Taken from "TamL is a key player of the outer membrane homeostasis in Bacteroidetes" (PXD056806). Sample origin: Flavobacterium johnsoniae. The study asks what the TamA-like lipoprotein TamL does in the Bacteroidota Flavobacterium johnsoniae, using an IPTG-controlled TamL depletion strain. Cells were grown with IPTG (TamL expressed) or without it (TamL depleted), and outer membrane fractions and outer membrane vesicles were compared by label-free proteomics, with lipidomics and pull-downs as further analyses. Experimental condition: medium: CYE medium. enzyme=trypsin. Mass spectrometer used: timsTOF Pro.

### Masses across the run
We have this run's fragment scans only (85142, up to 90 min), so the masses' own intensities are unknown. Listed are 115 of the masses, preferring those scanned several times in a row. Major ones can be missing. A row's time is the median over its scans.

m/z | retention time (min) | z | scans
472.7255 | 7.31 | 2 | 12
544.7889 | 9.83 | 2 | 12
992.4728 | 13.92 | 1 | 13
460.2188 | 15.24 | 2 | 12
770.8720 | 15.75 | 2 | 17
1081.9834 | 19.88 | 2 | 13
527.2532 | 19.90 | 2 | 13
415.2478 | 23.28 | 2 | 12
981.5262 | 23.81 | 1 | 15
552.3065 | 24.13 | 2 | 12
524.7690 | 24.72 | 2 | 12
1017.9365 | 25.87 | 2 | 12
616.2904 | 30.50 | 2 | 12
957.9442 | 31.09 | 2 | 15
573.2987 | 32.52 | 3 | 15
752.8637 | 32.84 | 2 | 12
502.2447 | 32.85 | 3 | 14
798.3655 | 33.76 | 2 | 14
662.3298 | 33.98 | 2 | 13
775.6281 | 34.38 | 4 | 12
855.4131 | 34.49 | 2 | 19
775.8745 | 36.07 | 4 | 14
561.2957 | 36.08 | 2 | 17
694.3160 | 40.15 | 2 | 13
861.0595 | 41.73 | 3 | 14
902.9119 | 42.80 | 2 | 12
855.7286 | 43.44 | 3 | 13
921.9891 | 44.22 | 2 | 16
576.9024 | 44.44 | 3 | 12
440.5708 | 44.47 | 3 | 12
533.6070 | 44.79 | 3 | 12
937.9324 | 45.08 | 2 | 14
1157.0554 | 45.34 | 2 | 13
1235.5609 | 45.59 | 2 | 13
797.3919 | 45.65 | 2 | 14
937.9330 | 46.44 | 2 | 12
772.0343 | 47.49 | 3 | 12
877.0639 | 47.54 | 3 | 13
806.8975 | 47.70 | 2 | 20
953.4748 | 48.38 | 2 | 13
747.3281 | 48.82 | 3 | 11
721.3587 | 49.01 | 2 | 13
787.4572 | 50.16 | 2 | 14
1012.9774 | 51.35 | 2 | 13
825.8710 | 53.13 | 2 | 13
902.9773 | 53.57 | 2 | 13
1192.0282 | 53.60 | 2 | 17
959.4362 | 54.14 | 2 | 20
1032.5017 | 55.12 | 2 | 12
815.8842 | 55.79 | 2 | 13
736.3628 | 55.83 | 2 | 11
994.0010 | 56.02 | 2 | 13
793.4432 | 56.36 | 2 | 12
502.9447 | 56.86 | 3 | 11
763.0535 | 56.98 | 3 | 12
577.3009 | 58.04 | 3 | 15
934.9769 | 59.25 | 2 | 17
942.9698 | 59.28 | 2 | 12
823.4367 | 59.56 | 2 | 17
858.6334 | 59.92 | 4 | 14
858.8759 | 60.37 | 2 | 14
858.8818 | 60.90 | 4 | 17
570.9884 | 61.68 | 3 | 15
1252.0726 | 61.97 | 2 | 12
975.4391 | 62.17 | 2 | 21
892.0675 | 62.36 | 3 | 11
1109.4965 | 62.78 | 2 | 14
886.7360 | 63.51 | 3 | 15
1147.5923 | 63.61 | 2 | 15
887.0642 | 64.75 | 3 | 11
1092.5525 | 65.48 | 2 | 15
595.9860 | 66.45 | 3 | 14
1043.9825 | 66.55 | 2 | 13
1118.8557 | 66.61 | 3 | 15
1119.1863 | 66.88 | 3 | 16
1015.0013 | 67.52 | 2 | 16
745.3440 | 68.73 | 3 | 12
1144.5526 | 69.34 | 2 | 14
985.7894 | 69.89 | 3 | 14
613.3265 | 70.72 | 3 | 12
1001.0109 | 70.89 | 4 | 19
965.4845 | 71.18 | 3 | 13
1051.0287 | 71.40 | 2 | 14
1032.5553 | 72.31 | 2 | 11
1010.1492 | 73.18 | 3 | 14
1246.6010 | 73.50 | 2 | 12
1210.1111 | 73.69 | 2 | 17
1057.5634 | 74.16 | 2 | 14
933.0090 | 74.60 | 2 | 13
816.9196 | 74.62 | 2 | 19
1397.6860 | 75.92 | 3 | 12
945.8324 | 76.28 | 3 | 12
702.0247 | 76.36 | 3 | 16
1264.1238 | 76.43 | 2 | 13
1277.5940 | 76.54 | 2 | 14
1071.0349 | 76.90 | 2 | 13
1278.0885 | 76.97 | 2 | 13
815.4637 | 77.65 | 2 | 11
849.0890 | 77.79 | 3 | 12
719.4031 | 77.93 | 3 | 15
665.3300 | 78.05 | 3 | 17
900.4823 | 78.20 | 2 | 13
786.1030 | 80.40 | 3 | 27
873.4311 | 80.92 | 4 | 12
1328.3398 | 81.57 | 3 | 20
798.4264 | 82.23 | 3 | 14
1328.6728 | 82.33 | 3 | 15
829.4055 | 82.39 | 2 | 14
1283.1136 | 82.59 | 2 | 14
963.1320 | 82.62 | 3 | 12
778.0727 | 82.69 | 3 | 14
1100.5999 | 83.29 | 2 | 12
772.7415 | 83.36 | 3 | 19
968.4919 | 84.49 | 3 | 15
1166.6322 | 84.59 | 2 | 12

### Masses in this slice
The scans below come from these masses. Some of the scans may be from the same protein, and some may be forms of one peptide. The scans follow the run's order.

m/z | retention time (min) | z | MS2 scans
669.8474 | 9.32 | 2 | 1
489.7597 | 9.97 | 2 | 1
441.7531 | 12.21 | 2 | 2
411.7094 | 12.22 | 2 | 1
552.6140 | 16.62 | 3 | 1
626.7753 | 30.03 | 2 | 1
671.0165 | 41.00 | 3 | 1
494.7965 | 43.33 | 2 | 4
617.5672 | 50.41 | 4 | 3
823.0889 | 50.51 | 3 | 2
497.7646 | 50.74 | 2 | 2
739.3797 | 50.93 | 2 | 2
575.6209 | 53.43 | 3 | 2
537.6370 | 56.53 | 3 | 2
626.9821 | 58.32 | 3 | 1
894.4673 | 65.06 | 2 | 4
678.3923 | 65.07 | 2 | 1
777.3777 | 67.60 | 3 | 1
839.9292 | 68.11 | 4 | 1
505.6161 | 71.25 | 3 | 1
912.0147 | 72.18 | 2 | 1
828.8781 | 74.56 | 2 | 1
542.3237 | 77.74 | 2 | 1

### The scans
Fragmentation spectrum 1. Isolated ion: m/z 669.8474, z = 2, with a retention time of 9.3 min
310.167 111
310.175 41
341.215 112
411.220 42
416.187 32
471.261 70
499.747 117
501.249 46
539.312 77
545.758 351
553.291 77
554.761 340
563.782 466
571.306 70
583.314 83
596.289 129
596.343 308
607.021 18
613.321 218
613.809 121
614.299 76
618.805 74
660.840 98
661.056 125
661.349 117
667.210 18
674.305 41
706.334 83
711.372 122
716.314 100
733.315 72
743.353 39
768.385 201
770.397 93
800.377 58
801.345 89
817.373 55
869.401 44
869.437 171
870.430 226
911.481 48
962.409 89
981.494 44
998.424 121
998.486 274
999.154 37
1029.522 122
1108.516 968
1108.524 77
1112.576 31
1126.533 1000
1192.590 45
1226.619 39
Putative IDs:
1. IVQETGDGKTYK [very strong]
Protein: Fjo10 (fjo10, Q9EZL5)
Assignments: 310.175 y2, 341.215 b3, 411.220 y3, 499.747 y9^2+, 539.312 y4, 553.291 b5-H2O, 554.761 y10-H2O^2+, 563.782 y10^2+, 571.306 b5, 596.343 y5, 660.840 prec-H2O^2+, 711.372 y6, 743.353 b7, 768.385 y7, 800.377 b8, 869.437 y8, 998.486 y9, 1029.522 b10, 1108.524 y10-H2O, 1126.533 y10, 1192.590 b11

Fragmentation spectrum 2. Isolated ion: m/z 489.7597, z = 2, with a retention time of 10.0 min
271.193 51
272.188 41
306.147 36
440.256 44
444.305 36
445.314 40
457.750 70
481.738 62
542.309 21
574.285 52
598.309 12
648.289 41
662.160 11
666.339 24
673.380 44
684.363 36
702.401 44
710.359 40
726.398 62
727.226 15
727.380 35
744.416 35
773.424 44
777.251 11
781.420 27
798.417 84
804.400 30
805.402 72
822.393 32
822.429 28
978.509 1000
Putative IDs:
1. YAANDIRR [very strong]
Protein: RagB/SusD domain protein (Fjoh_1212, A5FKM3)
Assignments: 306.147 b3, 444.305 y3, 542.309 y4-NH3, 648.289 b6, 673.380 y5, 726.398 y6-H2O, 727.380 y6-NH3, 744.416 y6, 798.417 y7-NH3, 804.400 b7, 978.509 prec

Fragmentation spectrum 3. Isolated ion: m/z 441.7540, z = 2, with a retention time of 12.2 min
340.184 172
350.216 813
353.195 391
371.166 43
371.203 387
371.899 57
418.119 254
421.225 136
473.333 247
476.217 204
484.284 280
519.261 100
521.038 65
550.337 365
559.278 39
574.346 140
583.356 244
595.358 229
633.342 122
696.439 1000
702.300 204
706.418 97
Putative IDs:
1. GEIVLHSK [very strong]
Protein: histidine kinase (Fjoh_3354, A5FEK4)
Assignments: 350.216 internal-VLH, 353.195 y3-H2O, 371.203 y3, 484.284 y4, 583.356 y5, 696.439 y6

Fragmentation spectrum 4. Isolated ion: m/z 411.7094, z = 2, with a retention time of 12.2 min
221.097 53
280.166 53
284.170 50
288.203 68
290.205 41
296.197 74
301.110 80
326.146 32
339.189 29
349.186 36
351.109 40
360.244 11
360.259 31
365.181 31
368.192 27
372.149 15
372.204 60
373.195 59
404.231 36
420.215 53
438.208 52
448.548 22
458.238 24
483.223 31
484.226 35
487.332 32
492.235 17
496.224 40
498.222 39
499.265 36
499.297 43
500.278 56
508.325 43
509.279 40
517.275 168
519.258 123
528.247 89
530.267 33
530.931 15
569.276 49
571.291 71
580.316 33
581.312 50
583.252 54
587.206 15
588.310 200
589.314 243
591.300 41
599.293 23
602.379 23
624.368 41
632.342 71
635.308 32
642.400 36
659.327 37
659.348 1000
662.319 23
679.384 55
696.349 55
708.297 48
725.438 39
Against scan 2, the neutral mass is about 156.10 Da lighter. Moved by the same mass: that scan's y3 to 288.203 (y2 here), y5 to 517.275 (y4 here), y6 to 588.310 (y5 here).
Putative IDs:
1. YAANDIR [strong]
Protein: RagB/SusD domain protein (Fjoh_1212, A5FKM3)
Assignments: 288.203 y2, 372.149 internal-AAND, 499.265 y4-H2O, 517.275 y4, 571.291 y5-NH3, 588.310 y5, 659.348 y6

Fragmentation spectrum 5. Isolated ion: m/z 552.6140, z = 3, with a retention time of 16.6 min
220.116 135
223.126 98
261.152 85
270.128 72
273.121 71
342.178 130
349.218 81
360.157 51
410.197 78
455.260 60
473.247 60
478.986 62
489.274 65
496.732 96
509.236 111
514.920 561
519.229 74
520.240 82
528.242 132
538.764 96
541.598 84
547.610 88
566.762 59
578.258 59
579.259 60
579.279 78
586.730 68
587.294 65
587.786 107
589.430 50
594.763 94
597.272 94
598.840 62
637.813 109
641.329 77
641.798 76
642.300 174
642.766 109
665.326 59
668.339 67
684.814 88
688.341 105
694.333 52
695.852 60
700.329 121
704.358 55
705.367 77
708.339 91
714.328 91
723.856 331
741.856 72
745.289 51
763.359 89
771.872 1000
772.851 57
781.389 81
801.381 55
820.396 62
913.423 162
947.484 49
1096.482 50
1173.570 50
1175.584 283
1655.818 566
Putative IDs:
1. LPGNTPEKDNTLDNK [very strong]
Protein: Molybdopterin dehydrogenase, FAD-binding (Fjoh_4201, A5FC65)
Assignments: 261.152 y2, 273.121 internal-GNT, 410.197 y7^2+, 489.274 y4, 514.920 y14^3+, 538.764 y9^2+, 587.294 y10^2+, 637.813 y11^2+, 704.358 y6, 714.328 y13-H2O^2+, 763.359 y14-NH3^2+, 771.872 y14^2+, 801.381 y7-H2O, 947.484 y8, 1173.570 y10, 1655.818 prec

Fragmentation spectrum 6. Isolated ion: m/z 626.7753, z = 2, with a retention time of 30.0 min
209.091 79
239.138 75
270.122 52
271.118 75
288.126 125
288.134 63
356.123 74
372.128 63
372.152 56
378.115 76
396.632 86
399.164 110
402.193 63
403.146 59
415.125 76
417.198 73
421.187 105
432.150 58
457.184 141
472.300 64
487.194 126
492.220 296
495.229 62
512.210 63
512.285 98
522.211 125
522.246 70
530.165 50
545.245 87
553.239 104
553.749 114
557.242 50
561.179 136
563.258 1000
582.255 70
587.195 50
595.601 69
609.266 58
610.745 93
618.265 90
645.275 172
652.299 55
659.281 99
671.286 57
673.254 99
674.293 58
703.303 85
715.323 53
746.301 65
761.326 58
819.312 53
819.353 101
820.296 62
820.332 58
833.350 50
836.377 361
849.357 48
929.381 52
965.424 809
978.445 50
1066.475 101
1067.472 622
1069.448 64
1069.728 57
Putative IDs:
1. WTEC(cam)LAAC(cam)NK [very strong]
Protein: RagB/SusD domain protein (Fjoh_1212, A5FKM3)
Assignments: 270.122 b2-H2O, 288.134 b2, 399.164 b3-H2O, 421.187 y3, 492.220 y4, 563.258 y5, 618.265 prec-NH3^2+, 761.326 b6, 819.353 y7-NH3, 836.377 y7, 965.424 y8, 1066.475 y9

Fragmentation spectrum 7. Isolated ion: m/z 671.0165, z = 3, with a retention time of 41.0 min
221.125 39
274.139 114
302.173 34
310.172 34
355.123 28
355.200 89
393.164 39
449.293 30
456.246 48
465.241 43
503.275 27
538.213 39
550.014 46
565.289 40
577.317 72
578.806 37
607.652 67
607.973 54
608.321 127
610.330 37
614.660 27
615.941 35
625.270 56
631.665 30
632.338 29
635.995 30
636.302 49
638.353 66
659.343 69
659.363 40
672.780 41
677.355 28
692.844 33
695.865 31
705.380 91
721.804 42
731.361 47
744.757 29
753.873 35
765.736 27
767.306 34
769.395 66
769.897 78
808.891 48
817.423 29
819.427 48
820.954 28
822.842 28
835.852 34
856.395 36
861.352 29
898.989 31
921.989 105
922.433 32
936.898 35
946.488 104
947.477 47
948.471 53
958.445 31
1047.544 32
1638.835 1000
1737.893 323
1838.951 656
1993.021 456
Putative IDs:
1. TATVTFDKTVQNQESLTK [very strong]
Protein: Fjo10 (fjo10, Q9EZL5)
Assignments: 274.139 b3, 302.173 internal-TVT, 355.200 b4-H2O, 456.246 b5-H2O, 465.241 y8-H2O^2+, 565.289 y10-H2O^2+, 577.317 y5, 638.353 y11^2+, 695.865 y12^2+, 705.380 y6, 769.395 y13^2+, 769.897 y13^2+ M+1, 819.427 y7, 946.488 y17-H2O^2+, 947.477 y8, 948.471 b9-NH3, 1047.544 b10-NH3, 1638.835 y14, 1737.893 y15, 1838.951 y16

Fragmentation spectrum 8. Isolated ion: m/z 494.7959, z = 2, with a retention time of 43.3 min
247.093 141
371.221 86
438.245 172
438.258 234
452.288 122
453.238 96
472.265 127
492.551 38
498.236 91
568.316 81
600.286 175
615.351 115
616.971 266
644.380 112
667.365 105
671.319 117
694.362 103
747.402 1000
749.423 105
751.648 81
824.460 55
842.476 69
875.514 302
Putative IDs: no peptide assigned

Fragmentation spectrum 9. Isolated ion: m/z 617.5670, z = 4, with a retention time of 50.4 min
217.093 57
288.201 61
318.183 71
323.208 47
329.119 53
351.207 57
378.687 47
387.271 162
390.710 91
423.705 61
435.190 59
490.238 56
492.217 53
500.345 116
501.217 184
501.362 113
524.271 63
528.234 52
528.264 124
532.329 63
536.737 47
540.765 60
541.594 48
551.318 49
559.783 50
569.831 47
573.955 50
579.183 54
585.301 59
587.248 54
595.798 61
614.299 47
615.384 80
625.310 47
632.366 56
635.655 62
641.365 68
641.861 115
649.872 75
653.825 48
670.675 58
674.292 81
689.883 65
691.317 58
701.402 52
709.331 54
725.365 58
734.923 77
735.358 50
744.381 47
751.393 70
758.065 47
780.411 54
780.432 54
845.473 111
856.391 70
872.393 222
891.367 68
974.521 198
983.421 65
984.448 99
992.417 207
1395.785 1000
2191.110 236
Putative IDs:
1. YLNHNETEAPPKVEETDIVLR [very strong]
Protein: Transporter, CPA2 family (SAMN05444388_102598, A0A1M6WLL9)
Assignments: 288.201 y2, 323.208 internal-PPK, 387.271 y3, 492.217 b8-H2O^2+, 501.217 b8^2+, 528.234 b9-NH3^2+, 528.264 b4, 536.737 b9^2+, 541.594 b14^3+, 551.318 internal-PPKVE, 615.384 y5, 641.365 y11-NH3^2+, 649.872 y11^2+, 689.883 y12-NH3^2+, 845.473 y7, 872.393 b7, 974.521 y8, 983.421 b8-H2O, 984.448 b17^2+, 1395.785 y12, 2191.110 y19

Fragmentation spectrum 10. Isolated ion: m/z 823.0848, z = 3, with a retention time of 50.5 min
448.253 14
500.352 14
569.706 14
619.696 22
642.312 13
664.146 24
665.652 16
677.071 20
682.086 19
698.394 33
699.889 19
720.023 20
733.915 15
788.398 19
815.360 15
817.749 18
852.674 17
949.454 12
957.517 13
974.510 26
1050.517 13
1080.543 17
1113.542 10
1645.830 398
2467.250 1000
Putative IDs:
1. YLNHNETEAPPKVEETDIVLR [strong]
Protein: Transporter, CPA2 family (SAMN05444388_102598, A0A1M6WLL9)
Assignments: 500.352 y4, 642.312 b5, 698.394 y12^2+, 733.915 y13^2+, 974.510 y8, 2467.250 prec

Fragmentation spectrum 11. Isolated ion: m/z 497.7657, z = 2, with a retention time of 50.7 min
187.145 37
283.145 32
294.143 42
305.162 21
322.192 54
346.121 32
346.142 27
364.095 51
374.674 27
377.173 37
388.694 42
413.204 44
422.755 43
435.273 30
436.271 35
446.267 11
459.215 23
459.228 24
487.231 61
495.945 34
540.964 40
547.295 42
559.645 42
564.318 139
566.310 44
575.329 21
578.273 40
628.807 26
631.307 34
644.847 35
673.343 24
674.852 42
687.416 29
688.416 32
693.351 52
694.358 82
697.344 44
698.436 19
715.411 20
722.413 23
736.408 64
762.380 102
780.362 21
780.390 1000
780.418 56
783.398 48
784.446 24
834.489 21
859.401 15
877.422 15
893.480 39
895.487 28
Putative IDs:
1. TISEEIFR [very strong]
Protein: Molybdopterin dehydrogenase, FAD-binding (Fjoh_4201, A5FC65)
Assignments: 187.145 a2, 305.162 y2-NH3, 322.192 y2, 413.204 b4-H2O, 435.273 y3, 547.295 y4-NH3, 564.318 y4, 673.343 b6, 693.351 y5, 762.380 y6-H2O, 780.390 y6, 893.480 y7

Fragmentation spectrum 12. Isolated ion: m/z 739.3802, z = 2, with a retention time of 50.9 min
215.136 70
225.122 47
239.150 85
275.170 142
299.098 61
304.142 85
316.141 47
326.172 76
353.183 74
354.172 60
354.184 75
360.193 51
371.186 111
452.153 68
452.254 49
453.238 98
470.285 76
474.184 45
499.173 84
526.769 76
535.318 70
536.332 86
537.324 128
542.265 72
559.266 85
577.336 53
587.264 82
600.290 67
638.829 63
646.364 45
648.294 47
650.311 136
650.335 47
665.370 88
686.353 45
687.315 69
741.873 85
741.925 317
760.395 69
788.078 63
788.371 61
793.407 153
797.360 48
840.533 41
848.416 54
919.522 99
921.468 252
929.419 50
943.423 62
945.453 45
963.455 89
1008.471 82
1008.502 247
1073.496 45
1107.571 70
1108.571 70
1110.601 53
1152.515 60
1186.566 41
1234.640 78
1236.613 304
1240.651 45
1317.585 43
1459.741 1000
Putative IDs:
1. QLEVSQEEFIQK [very strong]
Protein: Transporter, CPA2 family (SAMN05444388_102598, A0A1M6WLL9)
Assignments: 225.122 b2-NH3, 275.170 y2, 353.183 b3-H2O, 354.172 b3-NH3, 371.186 b3, 452.254 b4-H2O, 453.238 b4-NH3, 474.184 internal-SQEE, 535.318 y4, 646.364 y5-H2O, 793.407 y6, 797.360 b7-NH3, 921.468 y7, 943.423 b8, 1008.502 y8, 1073.496 b9-NH3, 1107.571 y9, 1108.571 y9 M+1, 1186.566 b10-NH3, 1236.613 y10

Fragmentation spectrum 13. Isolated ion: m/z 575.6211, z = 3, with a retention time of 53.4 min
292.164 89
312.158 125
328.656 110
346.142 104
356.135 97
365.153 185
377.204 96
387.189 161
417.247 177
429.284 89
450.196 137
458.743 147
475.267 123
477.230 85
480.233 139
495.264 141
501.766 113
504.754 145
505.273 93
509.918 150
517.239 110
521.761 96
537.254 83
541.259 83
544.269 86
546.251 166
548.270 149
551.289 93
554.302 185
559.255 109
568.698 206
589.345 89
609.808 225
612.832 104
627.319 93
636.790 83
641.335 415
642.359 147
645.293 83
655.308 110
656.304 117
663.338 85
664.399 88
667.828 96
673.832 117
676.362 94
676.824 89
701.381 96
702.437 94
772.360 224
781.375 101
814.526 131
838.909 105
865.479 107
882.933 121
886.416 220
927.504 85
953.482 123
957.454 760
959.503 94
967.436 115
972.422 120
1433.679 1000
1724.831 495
Putative IDs:
1. YKSEFLANMSHELR [very strong]
Protein: histidine kinase (Fjoh_3354, A5FEK4)
Assignments: 292.164 b2, 356.135 internal-MSH, 417.247 y3, 477.230 internal-SEFL, 554.302 y4, 641.335 y5, 655.308 b5, 673.832 y11^2+, 886.416 y7, 953.482 b8, 957.454 y8, 1433.679 y12, 1724.831 prec

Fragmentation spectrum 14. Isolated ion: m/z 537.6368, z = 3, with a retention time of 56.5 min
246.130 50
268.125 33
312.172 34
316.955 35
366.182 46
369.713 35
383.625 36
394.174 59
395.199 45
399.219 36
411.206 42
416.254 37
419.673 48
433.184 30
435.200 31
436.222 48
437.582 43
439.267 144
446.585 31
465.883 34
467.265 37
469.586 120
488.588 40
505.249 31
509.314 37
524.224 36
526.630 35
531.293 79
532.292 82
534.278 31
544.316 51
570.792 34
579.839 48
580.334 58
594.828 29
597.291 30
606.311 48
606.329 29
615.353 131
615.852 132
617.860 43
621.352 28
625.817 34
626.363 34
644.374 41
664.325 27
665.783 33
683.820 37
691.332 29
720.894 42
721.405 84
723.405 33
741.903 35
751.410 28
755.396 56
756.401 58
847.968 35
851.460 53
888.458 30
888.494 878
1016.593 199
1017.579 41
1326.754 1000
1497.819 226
Putative IDs:
1. LGNPAAAKPFIDQIR [very strong]
Protein: RagB/SusD domain protein (Fjoh_1212, A5FKM3)
Assignments: 268.125 b3-NH3, 416.254 y3, 436.222 b5-NH3, 439.267 internal-PAAAK, 531.293 y4, 532.292 b11-NH3^2+, 544.316 y9^2+, 579.839 y10^2+, 615.353 y11^2+, 615.852 y11^2+ M+1, 626.363 y5-H2O, 644.374 y5, 720.894 y13^2+, 723.405 b8, 888.494 y7, 1016.593 y8, 1326.754 y12, 1497.819 y14

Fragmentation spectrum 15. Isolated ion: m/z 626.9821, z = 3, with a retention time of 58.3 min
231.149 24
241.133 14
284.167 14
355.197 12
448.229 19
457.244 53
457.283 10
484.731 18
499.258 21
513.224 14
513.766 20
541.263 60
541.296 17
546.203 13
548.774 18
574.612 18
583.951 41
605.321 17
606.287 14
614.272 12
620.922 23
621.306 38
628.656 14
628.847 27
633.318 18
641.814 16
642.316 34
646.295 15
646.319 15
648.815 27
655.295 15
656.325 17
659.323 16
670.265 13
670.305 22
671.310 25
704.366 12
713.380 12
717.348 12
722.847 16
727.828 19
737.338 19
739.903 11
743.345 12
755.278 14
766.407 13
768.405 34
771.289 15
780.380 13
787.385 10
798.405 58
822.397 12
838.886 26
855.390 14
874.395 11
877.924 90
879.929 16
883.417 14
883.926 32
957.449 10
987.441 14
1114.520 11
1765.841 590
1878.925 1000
Putative IDs: no confident match

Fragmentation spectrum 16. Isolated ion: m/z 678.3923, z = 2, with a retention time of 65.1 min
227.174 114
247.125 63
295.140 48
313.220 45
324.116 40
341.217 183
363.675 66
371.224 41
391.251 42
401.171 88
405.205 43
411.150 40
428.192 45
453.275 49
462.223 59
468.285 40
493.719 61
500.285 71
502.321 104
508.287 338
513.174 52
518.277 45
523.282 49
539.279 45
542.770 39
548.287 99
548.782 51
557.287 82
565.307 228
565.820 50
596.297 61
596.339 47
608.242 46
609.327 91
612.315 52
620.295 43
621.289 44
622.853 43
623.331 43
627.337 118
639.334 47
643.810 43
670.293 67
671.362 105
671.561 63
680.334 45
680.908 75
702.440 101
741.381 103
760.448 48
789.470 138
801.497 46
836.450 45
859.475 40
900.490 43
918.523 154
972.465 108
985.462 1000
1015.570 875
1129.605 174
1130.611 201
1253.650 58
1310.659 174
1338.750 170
Putative IDs:
1. ILNPESSLILEK [very strong]
Protein: Transporter, CPA2 family (SAMN05444388_102598, A0A1M6WLL9)
Assignments: 227.174 b2, 313.220 a3, 341.217 b3, 371.224 y3-H2O, 502.321 y4, 508.287 y9^2+, 565.307 y10^2+, 627.337 internal-PESSLI, 702.440 y6, 741.381 b7, 789.470 y7, 836.450 b8-H2O, 900.490 y8-H2O, 918.523 y8, 1015.570 y9, 1129.605 y10, 1130.611 y10 M+1

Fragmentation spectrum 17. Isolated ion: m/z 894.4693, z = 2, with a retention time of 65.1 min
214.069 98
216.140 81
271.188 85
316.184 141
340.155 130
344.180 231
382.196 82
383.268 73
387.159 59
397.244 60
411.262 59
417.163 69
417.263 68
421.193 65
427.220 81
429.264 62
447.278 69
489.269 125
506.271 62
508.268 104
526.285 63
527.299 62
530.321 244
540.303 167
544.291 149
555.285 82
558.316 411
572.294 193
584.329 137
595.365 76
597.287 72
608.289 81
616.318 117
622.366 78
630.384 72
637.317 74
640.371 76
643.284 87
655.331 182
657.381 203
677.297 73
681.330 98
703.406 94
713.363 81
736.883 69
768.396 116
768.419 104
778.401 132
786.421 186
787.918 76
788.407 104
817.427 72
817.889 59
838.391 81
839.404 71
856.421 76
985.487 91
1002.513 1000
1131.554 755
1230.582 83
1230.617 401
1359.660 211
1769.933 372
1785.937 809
Putative IDs: not identified

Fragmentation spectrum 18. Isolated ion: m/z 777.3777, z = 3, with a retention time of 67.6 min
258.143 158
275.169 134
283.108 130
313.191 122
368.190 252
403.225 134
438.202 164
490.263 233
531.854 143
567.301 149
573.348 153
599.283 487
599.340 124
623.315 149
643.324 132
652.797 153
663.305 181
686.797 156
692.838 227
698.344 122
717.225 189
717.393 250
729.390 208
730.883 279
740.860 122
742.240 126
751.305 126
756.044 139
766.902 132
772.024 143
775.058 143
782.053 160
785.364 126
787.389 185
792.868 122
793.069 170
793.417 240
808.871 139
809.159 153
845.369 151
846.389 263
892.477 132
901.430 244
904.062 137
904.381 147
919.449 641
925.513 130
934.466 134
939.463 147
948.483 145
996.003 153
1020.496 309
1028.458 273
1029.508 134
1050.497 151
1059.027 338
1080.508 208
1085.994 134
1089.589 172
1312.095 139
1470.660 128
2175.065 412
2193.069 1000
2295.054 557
Putative IDs:
1. SNAYFEKLDELTSDNISQQK [strong]
Protein: histidine kinase (Fjoh_3354, A5FEK4)
Assignments: 258.143 y2-NH3, 275.169 y2, 403.225 y3, 490.263 y4, 567.301 y10^2+, 599.283 b10^2+, 717.393 y6, 740.860 b13-H2O^2+, 901.430 y8-H2O, 919.449 y8, 939.463 y16-NH3^2+, 1020.496 y9, 1029.508 y17^2+, 1050.497 b9-H2O

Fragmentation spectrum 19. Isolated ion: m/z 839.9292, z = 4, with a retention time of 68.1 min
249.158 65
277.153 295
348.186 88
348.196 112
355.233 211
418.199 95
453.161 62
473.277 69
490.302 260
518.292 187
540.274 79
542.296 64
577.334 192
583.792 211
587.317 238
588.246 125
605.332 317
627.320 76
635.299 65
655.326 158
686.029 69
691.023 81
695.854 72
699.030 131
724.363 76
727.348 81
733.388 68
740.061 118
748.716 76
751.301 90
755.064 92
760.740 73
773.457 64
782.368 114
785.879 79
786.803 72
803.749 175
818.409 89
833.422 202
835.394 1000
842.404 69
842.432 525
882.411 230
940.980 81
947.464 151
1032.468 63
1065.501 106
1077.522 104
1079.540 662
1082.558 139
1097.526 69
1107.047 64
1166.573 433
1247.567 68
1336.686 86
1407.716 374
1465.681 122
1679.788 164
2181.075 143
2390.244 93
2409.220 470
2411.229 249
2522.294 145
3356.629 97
Putative IDs: none found

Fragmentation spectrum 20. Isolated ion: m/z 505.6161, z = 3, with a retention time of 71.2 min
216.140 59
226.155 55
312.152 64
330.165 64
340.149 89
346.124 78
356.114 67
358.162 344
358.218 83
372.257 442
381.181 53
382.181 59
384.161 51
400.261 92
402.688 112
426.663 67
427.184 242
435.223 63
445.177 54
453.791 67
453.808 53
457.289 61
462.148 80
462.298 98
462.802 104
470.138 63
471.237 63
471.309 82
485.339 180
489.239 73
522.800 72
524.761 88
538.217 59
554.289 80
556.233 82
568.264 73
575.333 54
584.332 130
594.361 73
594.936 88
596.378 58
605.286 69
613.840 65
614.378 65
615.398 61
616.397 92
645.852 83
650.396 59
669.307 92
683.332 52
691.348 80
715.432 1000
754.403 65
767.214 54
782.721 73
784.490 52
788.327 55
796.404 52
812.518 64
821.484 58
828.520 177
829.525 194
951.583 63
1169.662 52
Putative IDs:
1. ESLDEILTEIPKK [very strong]
Protein: DEAD/DEAH box helicase domain protein (Fjoh_2850, A5FFZ1)
Assignments: 226.155 internal-PK, 312.152 b3-H2O, 330.165 b3, 358.218 y6^2+, 372.257 y3, 427.184 b4-H2O, 462.298 y8-H2O^2+, 462.802 y8-H2O^2+ M+1, 471.309 y8^2+, 485.339 y4, 556.233 b5-H2O, 584.332 y10-H2O^2+, 596.378 y5-H2O, 614.378 y5, 669.307 b6-H2O, 715.432 y6, 828.520 y7

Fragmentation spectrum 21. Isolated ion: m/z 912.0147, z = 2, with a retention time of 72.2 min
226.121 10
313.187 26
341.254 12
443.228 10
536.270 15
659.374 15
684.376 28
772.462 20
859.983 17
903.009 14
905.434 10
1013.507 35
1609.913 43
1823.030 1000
Putative IDs:
1. NVVAPDKLVDINGLDLK [strong]
Protein: Molybdopterin dehydrogenase, FAD-binding (Fjoh_4201, A5FC65)
Assignments: 313.187 b3, 659.374 y6, 772.462 y7, 903.009 prec-H2O^2+, 1609.913 y15, 1823.030 prec

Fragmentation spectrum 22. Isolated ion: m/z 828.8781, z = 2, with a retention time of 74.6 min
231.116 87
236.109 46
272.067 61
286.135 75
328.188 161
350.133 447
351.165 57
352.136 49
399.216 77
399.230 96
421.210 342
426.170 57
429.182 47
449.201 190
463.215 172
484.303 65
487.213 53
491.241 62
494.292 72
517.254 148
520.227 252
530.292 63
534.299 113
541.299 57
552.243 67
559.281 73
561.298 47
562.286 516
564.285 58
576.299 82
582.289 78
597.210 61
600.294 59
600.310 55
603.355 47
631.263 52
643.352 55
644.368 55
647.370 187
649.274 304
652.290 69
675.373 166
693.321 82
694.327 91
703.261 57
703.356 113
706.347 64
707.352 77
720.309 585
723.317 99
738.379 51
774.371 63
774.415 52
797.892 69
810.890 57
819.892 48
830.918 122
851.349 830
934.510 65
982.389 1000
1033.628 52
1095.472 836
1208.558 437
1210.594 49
Putative IDs:
1. YADVILMMAEC(cam)NAR [very strong]
Protein: RagB/SusD domain protein (Fjoh_1212, A5FKM3)
Assignments: 328.188 internal-DVI, 350.133 b3, 421.210 a4, 449.201 b4, 520.227 y4, 562.286 b5, 631.263 y5-H2O, 649.274 y5, 675.373 b6, 720.309 y6, 851.349 y7, 982.389 y8, 1095.472 y9, 1208.558 y10

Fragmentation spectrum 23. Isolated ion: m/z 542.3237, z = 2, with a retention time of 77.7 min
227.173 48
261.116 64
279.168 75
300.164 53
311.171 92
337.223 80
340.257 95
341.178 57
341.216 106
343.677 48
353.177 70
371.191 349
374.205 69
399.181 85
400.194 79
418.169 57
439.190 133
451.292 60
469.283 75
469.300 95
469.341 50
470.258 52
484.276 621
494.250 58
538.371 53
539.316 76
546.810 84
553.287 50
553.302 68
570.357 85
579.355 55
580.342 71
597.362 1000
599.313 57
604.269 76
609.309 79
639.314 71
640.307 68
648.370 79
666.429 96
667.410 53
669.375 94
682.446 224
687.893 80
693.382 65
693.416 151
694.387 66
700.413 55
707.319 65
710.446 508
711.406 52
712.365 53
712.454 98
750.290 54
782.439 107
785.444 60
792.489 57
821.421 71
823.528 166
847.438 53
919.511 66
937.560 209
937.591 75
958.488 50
Putative IDs:
1. IIIEQILNAG [very strong]
Protein: Alpha/beta hydrolase fold protein (Fjoh_4606, A5FB12)
Assignments: 227.173 b2, 261.116 y3, 340.257 b3, 341.216 internal-ILN, 371.191 internal-IEQ, 374.205 y4, 451.292 b4-H2O, 469.300 b4, 470.258 y5-NH3, 484.276 internal-IIEQ, 579.355 b5-H2O, 580.342 b5-NH3, 597.362 b5, 682.446 a6, 693.416 b6-NH3, 710.446 b6, 823.528 b7, 937.560 b8

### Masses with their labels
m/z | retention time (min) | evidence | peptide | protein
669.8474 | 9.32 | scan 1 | IVQETGDGKTYK | fjo10
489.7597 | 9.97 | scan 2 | YAANDIRR | RagB/SusD domain protein (A5FKM3)
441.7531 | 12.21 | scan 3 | GEIVLHSK | histidine kinase (A5FEK4)
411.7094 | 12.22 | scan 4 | YAANDIR | RagB/SusD domain protein (A5FKM3)
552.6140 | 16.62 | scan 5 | LPGNTPEKDNTLDNK | Molybdopterin dehydrogenase, FAD-binding (A5FC65)
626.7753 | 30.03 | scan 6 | WTEC(cam)LAAC(cam)NK | RagB/SusD domain protein (A5FKM3)
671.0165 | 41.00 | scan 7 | TATVTFDKTVQNQESLTK | fjo10
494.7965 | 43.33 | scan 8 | not assigned | -
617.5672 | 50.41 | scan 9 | YLNHNETEAPPKVEETDIVLR | Transporter, CPA2 family (A0A1M6WLL9)
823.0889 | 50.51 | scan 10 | YLNHNETEAPPKVEETDIVLR | Transporter, CPA2 family (A0A1M6WLL9)
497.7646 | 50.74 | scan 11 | TISEEIFR | Molybdopterin dehydrogenase, FAD-binding (A5FC65)
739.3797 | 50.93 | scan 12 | QLEVSQEEFIQK | Transporter, CPA2 family (A0A1M6WLL9)
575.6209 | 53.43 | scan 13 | YKSEFLANMSHELR | histidine kinase (A5FEK4)
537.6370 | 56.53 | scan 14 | LGNPAAAKPFIDQIR | RagB/SusD domain protein (A5FKM3)
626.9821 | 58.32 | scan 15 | not assigned | -
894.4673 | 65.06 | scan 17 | not assigned | -
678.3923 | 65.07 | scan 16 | ILNPESSLILEK | Transporter, CPA2 family (A0A1M6WLL9)
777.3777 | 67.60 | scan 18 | SNAYFEKLDELTSDNISQQK | histidine kinase (A5FEK4)
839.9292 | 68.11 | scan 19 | not assigned | -
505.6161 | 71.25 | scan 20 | ESLDEILTEIPKK | DEAD/DEAH box helicase domain protein (A5FFZ1)
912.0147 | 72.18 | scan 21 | NVVAPDKLVDINGLDLK | Molybdopterin dehydrogenase, FAD-binding (A5FC65)
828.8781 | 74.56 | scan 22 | YADVILMMAEC(cam)NAR | RagB/SusD domain protein (A5FKM3)
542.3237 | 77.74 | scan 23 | IIIEQILNAG | Alpha/beta hydrolase fold protein (A5FB12)

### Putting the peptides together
- Scans 1 and 7: 2 peptides of Fjo10 (fjo10, Q9EZL5). These scans cover residues 90-119 of its 125 residues.
- Scans 2, 4, 6, 14 and 22: 5 peptides of RagB/SusD domain protein (Fjoh_1212, A5FKM3). These scans cover residues 240-249, 333-340 and 397-425 of its 502 residues.
- Scans 3, 13 and 18: 3 peptides of histidine kinase (Fjoh_3354, A5FEK4). These scans cover residues 87-106, 518-531 and 724-731 of its 1189 residues.
- Scans 5, 11 and 21: 3 peptides of Molybdopterin dehydrogenase, FAD-binding (Fjoh_4201, A5FC65). These scans cover residues 41-57, 194-208 and 282-289 of its 326 residues.
- Scans 9, 10, 12 and 16: 3 peptides of Transporter, CPA2 family (SAMN05444388_102598, A0A1M6WLL9). These scans cover residues 659-691 and 714-725 of its 745 residues.